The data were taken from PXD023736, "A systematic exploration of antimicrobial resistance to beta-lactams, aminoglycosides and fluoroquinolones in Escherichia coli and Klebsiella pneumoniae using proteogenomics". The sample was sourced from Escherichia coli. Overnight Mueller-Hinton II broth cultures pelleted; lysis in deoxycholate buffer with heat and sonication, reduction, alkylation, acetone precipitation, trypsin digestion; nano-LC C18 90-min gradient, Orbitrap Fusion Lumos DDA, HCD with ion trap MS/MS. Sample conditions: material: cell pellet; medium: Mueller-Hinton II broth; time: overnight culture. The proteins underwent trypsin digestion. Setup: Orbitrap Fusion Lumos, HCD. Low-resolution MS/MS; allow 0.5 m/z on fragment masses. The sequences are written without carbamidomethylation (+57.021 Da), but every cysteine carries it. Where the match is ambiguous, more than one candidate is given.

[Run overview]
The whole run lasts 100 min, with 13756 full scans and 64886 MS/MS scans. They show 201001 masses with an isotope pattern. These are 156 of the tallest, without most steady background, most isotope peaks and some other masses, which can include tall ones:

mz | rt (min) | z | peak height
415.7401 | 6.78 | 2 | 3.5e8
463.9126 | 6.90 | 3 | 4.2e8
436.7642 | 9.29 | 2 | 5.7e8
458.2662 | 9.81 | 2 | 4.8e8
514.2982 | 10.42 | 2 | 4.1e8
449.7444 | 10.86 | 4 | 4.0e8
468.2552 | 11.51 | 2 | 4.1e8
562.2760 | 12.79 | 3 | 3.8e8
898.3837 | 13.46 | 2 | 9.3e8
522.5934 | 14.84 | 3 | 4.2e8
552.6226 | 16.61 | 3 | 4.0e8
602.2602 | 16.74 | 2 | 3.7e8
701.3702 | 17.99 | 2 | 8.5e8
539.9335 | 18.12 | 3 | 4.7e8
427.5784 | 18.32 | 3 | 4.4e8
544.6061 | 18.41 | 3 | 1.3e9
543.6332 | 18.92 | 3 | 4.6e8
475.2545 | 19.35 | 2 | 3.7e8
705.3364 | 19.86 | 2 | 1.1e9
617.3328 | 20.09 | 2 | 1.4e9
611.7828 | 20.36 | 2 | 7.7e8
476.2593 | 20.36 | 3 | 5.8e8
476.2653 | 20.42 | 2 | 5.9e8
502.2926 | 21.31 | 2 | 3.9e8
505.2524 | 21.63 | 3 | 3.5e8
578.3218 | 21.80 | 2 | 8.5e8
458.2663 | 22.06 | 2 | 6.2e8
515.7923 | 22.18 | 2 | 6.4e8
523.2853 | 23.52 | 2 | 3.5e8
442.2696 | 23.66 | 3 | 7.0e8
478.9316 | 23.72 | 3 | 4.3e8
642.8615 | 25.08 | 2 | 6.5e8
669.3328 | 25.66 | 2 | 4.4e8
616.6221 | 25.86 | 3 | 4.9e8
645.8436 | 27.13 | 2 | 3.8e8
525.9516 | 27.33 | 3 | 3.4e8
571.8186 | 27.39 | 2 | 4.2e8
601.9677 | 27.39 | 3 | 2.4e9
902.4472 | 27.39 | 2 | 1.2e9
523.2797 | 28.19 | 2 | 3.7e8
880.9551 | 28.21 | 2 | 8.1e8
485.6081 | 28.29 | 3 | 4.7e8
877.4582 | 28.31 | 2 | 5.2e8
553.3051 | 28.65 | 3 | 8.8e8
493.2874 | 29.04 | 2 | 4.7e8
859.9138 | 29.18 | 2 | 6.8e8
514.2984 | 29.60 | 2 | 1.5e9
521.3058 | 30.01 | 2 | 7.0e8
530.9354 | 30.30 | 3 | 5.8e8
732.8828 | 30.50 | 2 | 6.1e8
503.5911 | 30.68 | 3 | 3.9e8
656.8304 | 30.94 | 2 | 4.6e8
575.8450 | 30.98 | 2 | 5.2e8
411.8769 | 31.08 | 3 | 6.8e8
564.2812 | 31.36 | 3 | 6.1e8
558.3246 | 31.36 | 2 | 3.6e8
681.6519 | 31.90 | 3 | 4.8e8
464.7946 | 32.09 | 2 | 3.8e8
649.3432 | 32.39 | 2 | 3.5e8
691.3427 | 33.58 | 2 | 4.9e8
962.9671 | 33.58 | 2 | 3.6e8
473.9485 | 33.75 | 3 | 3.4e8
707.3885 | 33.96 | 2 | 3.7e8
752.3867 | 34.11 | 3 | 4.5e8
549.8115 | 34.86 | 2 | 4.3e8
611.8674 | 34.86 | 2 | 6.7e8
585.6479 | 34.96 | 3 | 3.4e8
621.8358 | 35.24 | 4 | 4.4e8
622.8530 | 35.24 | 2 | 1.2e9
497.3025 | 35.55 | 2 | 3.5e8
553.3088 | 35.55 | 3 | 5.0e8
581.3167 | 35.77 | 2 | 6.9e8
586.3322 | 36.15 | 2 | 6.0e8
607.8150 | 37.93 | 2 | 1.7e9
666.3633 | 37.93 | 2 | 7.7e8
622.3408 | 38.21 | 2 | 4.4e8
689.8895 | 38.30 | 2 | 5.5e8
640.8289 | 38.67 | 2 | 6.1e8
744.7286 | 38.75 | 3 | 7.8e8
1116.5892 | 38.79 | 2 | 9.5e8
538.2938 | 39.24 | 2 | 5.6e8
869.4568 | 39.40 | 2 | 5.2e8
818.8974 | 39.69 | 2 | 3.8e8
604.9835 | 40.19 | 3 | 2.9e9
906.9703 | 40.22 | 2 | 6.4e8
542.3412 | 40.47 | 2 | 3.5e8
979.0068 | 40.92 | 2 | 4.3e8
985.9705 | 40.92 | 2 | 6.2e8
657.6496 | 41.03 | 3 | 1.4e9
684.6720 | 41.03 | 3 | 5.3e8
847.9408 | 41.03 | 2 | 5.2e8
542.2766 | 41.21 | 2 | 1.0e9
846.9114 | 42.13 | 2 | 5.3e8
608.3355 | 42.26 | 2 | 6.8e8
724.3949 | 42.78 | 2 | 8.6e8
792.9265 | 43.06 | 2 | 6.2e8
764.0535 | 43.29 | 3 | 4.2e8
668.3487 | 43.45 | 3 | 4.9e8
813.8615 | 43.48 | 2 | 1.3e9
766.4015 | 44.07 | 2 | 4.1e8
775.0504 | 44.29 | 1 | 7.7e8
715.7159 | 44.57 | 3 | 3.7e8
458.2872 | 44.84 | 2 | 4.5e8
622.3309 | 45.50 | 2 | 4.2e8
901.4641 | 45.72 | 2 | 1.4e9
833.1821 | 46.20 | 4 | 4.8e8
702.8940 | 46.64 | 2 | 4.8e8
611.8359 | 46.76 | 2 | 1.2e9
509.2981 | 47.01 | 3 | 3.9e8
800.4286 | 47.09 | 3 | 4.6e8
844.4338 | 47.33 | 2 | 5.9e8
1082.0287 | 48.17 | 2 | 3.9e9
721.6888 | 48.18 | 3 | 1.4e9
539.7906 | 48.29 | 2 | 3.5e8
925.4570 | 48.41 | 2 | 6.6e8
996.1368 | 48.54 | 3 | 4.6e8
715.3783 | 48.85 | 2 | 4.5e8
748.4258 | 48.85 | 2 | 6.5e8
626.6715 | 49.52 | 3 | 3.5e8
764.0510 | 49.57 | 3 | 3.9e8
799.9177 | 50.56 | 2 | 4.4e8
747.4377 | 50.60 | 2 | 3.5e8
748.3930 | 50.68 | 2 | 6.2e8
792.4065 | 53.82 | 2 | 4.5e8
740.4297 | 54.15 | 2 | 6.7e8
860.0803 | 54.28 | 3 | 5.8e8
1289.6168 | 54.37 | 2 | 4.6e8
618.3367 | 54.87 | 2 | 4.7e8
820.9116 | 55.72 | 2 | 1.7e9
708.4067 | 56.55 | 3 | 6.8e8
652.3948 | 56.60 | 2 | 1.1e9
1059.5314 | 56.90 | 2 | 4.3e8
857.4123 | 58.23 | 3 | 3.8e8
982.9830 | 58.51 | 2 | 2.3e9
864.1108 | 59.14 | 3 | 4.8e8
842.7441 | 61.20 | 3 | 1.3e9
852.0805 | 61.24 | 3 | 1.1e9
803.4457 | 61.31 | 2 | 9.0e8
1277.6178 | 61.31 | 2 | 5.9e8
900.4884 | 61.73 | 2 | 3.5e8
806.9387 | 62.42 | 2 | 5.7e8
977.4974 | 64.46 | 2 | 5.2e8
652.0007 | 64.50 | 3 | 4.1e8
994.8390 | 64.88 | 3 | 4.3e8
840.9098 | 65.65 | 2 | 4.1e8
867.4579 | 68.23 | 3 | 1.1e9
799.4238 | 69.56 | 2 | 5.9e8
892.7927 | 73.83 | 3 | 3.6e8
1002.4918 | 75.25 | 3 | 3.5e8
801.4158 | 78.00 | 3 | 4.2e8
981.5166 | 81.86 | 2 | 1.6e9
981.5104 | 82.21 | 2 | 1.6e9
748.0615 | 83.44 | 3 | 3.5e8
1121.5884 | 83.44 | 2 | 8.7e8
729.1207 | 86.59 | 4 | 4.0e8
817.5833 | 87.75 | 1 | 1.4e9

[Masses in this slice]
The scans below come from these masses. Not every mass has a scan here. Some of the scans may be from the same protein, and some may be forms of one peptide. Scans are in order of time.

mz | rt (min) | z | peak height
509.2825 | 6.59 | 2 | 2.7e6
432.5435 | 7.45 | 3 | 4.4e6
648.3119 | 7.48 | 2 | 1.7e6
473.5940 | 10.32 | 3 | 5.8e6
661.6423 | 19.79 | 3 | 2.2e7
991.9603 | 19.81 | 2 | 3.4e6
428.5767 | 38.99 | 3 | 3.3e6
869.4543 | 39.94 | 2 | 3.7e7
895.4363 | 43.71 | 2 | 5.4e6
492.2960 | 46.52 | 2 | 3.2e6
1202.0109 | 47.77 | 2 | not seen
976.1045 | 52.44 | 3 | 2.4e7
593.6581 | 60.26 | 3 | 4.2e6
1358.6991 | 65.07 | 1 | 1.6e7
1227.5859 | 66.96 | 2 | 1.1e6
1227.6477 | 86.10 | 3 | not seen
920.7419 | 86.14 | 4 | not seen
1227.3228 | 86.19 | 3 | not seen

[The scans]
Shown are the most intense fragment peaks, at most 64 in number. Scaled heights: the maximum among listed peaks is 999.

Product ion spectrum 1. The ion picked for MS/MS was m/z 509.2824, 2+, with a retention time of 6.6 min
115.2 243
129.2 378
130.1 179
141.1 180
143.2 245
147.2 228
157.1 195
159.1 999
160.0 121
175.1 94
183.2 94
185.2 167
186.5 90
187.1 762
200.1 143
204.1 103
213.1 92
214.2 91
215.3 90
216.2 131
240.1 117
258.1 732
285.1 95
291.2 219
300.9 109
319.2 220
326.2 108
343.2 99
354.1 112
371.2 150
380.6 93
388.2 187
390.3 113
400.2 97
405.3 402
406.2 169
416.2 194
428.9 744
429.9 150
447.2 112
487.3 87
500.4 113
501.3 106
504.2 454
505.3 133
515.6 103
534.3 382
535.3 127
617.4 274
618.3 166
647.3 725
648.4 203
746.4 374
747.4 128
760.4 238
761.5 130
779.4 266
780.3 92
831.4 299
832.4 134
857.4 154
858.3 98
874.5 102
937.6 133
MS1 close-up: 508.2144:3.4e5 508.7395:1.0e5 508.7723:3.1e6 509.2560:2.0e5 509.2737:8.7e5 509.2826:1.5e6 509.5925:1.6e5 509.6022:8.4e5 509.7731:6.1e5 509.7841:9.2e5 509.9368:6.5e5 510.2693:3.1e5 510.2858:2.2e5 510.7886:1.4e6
Shortlist: {"GEALLSKGDK": "99%"}
Protein: Ancillary SecYEG translocon subunit (yfgM, P76576)
Assignments:
159.1,a2
187.1,b2
258.1,b3
647.3,y6
534.3,y5
129.2,y1-H2O
831.4,y8
760.4,y7
147.2,y1
319.2,y3
648.4,y6 M+1
371.2,b4
832.4,y8 M+1
761.5,y7 M+1
535.3,y5 M+1
240.1,b3-H2O
500.4,prec-H2O++
447.2,y4
343.2,a4

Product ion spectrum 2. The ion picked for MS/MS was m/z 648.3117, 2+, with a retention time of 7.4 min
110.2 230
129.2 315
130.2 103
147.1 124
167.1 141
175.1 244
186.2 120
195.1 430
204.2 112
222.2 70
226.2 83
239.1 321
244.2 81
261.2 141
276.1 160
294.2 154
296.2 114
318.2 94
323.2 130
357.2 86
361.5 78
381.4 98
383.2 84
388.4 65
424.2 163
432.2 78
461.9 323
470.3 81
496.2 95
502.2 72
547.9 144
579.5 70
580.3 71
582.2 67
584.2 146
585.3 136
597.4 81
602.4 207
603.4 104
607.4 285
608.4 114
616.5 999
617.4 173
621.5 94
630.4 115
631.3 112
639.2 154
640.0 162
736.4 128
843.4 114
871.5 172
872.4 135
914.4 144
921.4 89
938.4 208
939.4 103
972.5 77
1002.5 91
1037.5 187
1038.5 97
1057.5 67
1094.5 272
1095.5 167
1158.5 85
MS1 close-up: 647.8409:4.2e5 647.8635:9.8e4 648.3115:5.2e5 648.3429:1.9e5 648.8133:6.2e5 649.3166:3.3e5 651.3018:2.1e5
Shortlist: {"HGVSDEHIVM[+15.9949]R": "99%"}
Protein: Sulfite reductase [NADPH] hemoprotein beta-component (cysI, Q8X7U2)
Assignments:
195.1,b2
175.1,y1
276.1,b3-H2O
294.2,b3
639.2,prec-H2O++
167.1,a2
381.4,b4
496.2,b5
1002.5,y8
1158.5,y10
502.2,y8++

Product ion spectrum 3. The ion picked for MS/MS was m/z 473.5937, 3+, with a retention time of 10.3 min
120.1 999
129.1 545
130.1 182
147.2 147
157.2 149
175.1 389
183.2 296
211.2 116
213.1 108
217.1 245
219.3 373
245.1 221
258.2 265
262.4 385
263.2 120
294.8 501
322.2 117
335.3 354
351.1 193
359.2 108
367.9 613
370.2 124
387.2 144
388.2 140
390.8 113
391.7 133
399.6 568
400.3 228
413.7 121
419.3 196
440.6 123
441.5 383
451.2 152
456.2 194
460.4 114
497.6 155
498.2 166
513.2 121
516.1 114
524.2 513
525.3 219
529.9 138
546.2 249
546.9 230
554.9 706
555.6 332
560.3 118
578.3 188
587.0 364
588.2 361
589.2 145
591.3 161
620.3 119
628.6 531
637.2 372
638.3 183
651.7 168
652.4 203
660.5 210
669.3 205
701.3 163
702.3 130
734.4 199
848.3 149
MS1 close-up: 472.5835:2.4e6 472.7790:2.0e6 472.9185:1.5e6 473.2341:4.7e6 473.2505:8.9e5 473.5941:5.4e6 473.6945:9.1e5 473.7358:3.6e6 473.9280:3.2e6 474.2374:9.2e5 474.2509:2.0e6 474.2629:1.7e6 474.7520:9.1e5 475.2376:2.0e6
Shortlist: {"[+42.0106]-SEKHPGPLVVEGK": "45%"}
Protein: Sulfite reductase [NADPH] hemoprotein beta-component (cysI, Q8X7U2), if the peptide is right
Assignments:
399.6,y8++
129.1,y1-H2O
524.2,b4
637.2,b12++
525.3,b4 M+1
147.2,y1
387.2,b3
370.2,b3-NH3
359.2,a3

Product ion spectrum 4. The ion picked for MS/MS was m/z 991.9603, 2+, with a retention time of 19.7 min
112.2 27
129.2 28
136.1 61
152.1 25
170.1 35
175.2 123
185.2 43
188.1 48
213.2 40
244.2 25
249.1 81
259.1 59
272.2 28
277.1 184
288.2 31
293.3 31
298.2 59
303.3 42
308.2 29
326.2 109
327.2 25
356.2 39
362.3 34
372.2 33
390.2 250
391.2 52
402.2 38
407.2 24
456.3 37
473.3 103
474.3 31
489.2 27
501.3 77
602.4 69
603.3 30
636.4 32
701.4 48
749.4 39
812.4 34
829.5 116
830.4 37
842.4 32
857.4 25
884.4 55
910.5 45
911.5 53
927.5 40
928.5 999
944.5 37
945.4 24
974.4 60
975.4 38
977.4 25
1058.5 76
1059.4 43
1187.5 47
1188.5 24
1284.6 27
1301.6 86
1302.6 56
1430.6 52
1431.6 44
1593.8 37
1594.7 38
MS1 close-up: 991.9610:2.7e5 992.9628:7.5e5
Shortlist: {"M[+15.9949]EIYENENDQVEAVKR": "99%"}
Protein: Ancillary SecYEG translocon subunit (yfgM, P76576)
Assignments:
390.2,b3
277.1,b2
175.2,y1
829.5,y7
473.3,y4
1301.6,y11
249.1,a2
1058.5,y9
602.4,y5
136.1,immonium Y
259.1,b2-H2O
1302.6,y11 M+1
1430.6,y12
391.2,b3 M+1
701.4,y6
1431.6,y12 M+1
1059.4,y9 M+1
303.3,y2
927.5,y8-NH3
402.2,y3
1594.7,y13 M+1
1593.8,y13
944.5,y8
830.4,y7 M+1
456.3,y4-NH3
812.4,y7-NH3
362.3,a3
372.2,b3-H2O
474.3,y4 M+1
603.3,y5 M+1
1284.6,y11-NH3
945.4,y8 M+1

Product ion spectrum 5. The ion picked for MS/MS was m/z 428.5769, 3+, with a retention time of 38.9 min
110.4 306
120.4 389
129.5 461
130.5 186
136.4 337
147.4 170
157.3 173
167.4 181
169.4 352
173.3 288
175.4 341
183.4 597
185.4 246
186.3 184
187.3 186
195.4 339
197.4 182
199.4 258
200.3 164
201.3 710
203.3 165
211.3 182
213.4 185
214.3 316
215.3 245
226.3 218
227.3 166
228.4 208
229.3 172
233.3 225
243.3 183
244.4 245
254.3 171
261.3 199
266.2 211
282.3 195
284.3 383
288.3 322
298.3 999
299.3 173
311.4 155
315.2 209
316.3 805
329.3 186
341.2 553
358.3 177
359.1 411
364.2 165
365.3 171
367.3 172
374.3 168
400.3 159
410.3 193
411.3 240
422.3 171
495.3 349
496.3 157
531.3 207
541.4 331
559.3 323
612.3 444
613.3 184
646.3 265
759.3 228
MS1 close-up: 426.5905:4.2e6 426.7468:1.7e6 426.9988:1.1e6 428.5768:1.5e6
Shortlist: {"M[+15.9949]LLNALASLGHK": "99%"}
Protein: Intermembrane phospholipid transport system permease protein MlaE (mlaE, P64608)
Assignments:
341.2,y3
612.3,y6
284.3,y2
541.4,y5
559.3,b5
266.2,y2-H2O or y8+++
531.3,a5
613.3,y6 M+1
374.3,b3

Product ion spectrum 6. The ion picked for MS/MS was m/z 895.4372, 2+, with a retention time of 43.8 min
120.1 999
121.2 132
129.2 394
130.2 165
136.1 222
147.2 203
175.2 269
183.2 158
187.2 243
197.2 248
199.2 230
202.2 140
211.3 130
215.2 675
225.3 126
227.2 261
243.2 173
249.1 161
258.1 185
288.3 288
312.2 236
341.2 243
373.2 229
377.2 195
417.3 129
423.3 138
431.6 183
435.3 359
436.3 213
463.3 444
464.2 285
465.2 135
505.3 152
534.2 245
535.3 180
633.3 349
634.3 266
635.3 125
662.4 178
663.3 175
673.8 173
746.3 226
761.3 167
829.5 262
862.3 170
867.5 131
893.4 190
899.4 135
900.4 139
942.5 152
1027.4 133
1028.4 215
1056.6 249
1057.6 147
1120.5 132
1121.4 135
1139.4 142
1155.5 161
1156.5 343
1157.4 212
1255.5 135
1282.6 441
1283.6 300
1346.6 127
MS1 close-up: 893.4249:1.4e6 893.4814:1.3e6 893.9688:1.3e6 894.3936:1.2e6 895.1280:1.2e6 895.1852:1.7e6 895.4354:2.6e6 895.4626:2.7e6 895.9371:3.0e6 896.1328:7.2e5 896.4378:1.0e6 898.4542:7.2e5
Shortlist: {"EISNPENLM[+15.9949]LSEELR": "99%"}
Protein: ECF RNA polymerase sigma-E factor (rpoE, P0AGB8)
Assignments:
215.2,a2
633.3,y5
288.3,y2
175.2,y1
312.2,b3-H2O
746.3,y6
893.4,y7
243.2,b2
673.8,y11++
1139.4,b10-H2O
1027.4,b9-NH3
1120.5,y9
417.3,y3
1346.6,y11
225.3,b2-H2O

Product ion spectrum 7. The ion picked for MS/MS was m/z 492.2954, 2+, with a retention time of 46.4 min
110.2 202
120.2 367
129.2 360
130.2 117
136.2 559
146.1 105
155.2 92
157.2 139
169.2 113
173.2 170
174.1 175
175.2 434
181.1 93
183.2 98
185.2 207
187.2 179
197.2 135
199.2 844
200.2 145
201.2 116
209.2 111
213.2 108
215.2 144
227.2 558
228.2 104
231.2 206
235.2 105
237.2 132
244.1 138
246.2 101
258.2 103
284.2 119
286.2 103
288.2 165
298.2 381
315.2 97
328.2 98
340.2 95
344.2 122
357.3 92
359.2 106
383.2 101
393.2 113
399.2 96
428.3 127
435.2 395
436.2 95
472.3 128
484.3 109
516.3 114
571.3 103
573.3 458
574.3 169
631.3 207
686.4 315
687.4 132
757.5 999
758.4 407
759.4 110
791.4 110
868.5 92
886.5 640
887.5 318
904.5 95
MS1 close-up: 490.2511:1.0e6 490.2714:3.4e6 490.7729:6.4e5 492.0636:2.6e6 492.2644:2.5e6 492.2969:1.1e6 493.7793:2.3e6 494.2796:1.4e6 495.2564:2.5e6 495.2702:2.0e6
Shortlist: {"ILNFHLAR": "35%"}
Protein: Protein TraC (traC, P18004), if the peptide is right
Assignments:
757.5,y6
199.2,a2
227.2,b2
175.2,y1
758.4,y6 M+1
120.2,immonium F
110.2,immonium H
157.2,y1-H2O
209.2,b2-H2O
791.4,b7-H2O
359.2,y3
246.2,y2

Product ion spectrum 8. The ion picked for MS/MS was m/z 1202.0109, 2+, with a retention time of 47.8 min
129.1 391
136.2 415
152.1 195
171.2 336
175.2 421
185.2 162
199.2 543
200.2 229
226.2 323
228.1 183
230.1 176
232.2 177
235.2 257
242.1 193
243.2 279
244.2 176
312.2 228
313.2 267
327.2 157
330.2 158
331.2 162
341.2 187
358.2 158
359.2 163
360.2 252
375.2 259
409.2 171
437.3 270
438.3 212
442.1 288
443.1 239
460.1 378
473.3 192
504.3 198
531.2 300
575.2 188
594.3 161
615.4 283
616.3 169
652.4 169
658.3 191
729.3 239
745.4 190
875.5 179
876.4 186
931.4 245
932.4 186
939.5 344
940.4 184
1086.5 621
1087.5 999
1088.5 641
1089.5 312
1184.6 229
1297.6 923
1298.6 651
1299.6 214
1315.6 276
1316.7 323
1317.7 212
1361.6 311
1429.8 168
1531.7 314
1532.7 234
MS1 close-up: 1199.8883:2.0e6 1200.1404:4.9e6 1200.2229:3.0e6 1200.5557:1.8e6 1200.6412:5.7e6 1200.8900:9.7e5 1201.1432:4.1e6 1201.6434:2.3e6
Shortlist: {"ENSM[+15.9949]ACVSFPTCPLAM[+15.9949]AEAER": "90%"}
Protein: Sulfite reductase [NADPH] hemoprotein beta-component (cysI, Q8X7U2)
Assignments:
175.2,y1
460.1,b4-H2O
226.2,b2-H2O
1361.6,y12
531.2,b5-H2O
313.2,b3-H2O
375.2,y3
504.3,y4
575.2,y5
331.2,b3
358.2,y3-NH3

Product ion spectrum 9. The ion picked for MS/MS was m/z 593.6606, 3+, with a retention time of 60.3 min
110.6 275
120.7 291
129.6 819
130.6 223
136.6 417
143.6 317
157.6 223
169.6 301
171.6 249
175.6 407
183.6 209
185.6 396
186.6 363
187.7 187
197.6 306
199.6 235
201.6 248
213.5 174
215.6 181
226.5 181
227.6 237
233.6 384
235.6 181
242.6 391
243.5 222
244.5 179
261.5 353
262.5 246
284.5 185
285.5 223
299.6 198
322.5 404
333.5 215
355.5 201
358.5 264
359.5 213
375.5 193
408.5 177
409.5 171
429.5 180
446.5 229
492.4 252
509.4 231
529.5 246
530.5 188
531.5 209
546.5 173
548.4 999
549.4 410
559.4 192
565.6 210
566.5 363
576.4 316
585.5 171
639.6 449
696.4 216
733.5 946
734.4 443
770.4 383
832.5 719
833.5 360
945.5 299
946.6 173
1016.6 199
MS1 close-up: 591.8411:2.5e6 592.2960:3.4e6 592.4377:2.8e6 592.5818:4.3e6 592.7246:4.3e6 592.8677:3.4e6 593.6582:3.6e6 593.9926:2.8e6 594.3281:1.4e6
Shortlist: {"AGLM[+15.9949]LFNALVGKPEFR": "99%"}
Protein: Intermembrane phospholipid transport system permease protein MlaE (mlaE, P64608)
Assignments:
548.4,y4
733.5,y6
832.5,y7
639.6,y11++
734.4,y6 M+1
549.4,y4 M+1
175.6,y1
322.5,y2
833.5,y7 M+1
945.5,y8
1016.6,y9
946.6,y8 M+1

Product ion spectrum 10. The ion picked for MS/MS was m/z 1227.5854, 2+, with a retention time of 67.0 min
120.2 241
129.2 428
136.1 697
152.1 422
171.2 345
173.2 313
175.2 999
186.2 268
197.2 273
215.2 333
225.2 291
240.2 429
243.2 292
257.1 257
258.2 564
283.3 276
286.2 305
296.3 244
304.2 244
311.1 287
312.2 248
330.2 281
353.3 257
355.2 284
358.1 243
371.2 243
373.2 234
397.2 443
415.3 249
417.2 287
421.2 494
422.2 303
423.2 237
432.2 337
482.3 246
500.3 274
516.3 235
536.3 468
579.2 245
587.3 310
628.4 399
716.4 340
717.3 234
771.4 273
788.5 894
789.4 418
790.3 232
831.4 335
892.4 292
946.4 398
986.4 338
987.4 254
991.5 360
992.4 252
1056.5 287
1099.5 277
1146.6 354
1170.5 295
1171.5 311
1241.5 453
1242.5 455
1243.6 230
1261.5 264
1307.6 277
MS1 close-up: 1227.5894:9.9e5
Shortlist: {"ELDGLSYEEIAAIM[+15.9949]DCPVGTVR": "90%"}
Protein: ECF RNA polymerase sigma-E factor (rpoE, P0AGB8)
Assignments:
175.2,y1
788.5,y7
136.1,immonium Y
397.2,b4-H2O
789.4,y7 M+1
628.4,y6
432.2,y4
215.2,a2
587.3,a6
243.2,b2
225.2,b2-H2O
330.2,a3
500.3,a5
771.4,y7-NH3
257.1,y2-NH3
415.3,b4
358.1,b3

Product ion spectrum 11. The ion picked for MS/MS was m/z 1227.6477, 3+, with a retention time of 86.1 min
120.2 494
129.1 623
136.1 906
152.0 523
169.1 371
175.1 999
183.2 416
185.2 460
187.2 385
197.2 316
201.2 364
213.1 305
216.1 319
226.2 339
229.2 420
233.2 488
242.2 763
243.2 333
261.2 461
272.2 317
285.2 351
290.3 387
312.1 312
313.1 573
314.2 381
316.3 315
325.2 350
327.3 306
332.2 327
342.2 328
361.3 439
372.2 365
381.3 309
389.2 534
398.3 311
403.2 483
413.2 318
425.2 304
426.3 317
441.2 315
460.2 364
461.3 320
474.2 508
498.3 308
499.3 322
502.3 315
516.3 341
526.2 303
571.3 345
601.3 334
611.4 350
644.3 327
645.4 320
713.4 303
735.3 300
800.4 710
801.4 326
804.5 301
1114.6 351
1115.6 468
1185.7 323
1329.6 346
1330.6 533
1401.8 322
Shortlist: {"AAVAFLGTAIDAGHTNVLALQSSAAGSATN[+0.9840]VGVQILDR": "20%", "AAVAFLGTAIDAGHTN[+0.9840]VLALQSSAAGSATNVGVQILDR": "20%", "AAVAFLGTAIDAGHTNVLALQSSAAGSATNVGVQILDR picked at isotope +1": "15%", "AAVAFLGTAIDAGHTNVLALQ[+0.9840]SSAAGSATNVGVQILDR": "10%"}
Protein: Type-1 fimbrial protein, A chain (fimA, P04128), if the peptide is right
Assignments for the leading candidate:
175.1,y1
242.2,b3
800.4,y7
313.1,b4
1330.6,y13
120.2,immonium F
403.2,y3
1115.6,y10
290.3,y2
460.2,b5
516.3,y4
644.3,y5
801.4,y7 M+1
1401.8,y14
713.4,b8-H2O

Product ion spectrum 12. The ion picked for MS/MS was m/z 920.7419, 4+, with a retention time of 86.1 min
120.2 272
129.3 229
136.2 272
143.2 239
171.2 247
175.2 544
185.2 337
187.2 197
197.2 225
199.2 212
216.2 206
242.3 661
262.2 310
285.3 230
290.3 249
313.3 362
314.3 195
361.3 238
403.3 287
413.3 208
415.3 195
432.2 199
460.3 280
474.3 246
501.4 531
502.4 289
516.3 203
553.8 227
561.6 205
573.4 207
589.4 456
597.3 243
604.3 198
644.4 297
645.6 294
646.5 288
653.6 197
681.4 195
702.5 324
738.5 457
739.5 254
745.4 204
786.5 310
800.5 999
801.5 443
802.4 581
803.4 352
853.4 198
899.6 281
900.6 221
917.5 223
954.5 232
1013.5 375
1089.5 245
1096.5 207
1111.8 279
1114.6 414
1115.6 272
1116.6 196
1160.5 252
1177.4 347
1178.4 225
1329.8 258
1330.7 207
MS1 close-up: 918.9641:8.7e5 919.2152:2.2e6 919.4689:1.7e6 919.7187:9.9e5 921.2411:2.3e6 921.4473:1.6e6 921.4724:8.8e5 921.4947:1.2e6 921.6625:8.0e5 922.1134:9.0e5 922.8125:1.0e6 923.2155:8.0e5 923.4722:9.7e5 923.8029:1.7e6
Shortlist: {"AAVAFLGTAIDAGHTNVLALQSSAAGSATNVGVQILDR": "90%"}
Protein: Type-1 fimbrial protein, A chain (fimA, P04128)
Assignments:
800.5,y7
242.3,b3
802.4,b9
175.2,y1
801.5,y7 M+1
1114.6,y10
1013.5,y9
313.3,b4
803.4,b9 M+1
644.4,y5
403.3,y3
899.6,y8
460.3,b5
120.2,immonium F
1115.6,y10 M+1
1329.8,y13
290.3,y2
143.2,b2
954.5,b20++ or y29-H2O+++
285.3,a4
573.4,b6
1330.7,y13 M+1
516.3,y4

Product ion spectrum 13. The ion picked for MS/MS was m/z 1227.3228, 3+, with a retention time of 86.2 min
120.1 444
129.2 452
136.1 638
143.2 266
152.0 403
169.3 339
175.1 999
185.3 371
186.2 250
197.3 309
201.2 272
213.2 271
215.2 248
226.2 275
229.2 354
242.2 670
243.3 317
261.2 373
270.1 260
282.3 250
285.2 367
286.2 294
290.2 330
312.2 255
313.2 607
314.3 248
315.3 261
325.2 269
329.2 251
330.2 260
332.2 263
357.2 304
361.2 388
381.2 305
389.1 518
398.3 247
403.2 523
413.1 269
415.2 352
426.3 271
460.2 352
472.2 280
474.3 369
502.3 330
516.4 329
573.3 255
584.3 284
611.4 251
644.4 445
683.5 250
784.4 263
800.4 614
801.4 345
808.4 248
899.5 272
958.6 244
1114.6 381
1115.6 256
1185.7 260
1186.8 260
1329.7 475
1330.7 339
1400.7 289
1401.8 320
Same neutral mass as scan 12, in a different charge state and at about the same time. The peaks in common include that scan's y2, y3, y4, y5, y7, y8, y10 and y13.
Shortlist: {"AAVAFLGTAIDAGHTNVLALQSSAAGSATNVGVQILDR": "90%"}
Protein: Type-1 fimbrial protein, A chain (fimA, P04128)
Assignments:
175.1,y1
242.2,b3
800.4,y7
313.2,b4
403.2,y3
1329.7,y13
644.4,y5
120.1,immonium F
1114.6,y10
460.2,b5
801.4,y7 M+1
1330.7,y13 M+1
290.2,y2
516.4,y4
1400.7,y14
899.5,y8
143.2,b2
784.4,b9-H2O
1185.7,y11
1115.6,y10 M+1
573.3,b6

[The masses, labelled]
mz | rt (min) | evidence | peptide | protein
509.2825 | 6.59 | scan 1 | GEALLSKGDK | yfgM
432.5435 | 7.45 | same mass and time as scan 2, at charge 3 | HGVSDEHIVM[+15.9949]R | cysI
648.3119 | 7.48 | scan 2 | HGVSDEHIVM[+15.9949]R | cysI
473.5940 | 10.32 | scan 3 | [+42.0106]-SEKHPGPLVVEGK (only a guess) | cysI, if the peptide is right
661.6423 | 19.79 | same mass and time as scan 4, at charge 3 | M[+15.9949]EIYENENDQVEAVKR | yfgM
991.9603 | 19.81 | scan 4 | M[+15.9949]EIYENENDQVEAVKR | yfgM
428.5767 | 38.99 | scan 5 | M[+15.9949]LLNALASLGHK | mlaE
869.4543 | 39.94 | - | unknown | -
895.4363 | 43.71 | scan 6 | EISNPENLM[+15.9949]LSEELR | rpoE
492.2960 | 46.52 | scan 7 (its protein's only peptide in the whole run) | ILNFHLAR (only a guess) | traC, if the peptide is right (rests on one peptide)
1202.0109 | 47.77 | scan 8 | ENSM[+15.9949]ACVSFPTCPLAM[+15.9949]AEAER | cysI
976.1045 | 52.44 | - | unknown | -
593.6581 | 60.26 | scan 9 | AGLM[+15.9949]LFNALVGKPEFR | mlaE
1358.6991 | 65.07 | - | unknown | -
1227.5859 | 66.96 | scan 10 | ELDGLSYEEIAAIM[+15.9949]DCPVGTVR | rpoE
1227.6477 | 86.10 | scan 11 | AAVAFLGTAIDAGHTNVLALQSSAAGSATN[+0.9840]VGVQILDR (only a guess) | fimA, if the peptide is right
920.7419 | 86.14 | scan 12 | AAVAFLGTAIDAGHTNVLALQSSAAGSATNVGVQILDR | fimA
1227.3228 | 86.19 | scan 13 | AAVAFLGTAIDAGHTNVLALQSSAAGSATNVGVQILDR | fimA

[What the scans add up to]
- Scans 1 and 4: 2 peptides of Ancillary SecYEG translocon subunit (yfgM, P76576). These scans cover residues 1-16 and 165-174 of its 206 residues.
- Scans 2 and 8: 2 peptides of Sulfite reductase [NADPH] hemoprotein beta-component (cysI, Q8X7U2). These scans cover residues 429-449 and 465-475 of its 570 residues. Scan 3 may belong here too.
- Scans 5 and 9: 2 peptides of Intermembrane phospholipid transport system permease protein MlaE (mlaE, P64608). These scans cover residues 1-12 and 23-38 of its 260 residues.
- Scans 6 and 10: 2 peptides of ECF RNA polymerase sigma-E factor (rpoE, P0AGB8). These scans cover residues 114-128 and 150-171 of its 191 residues.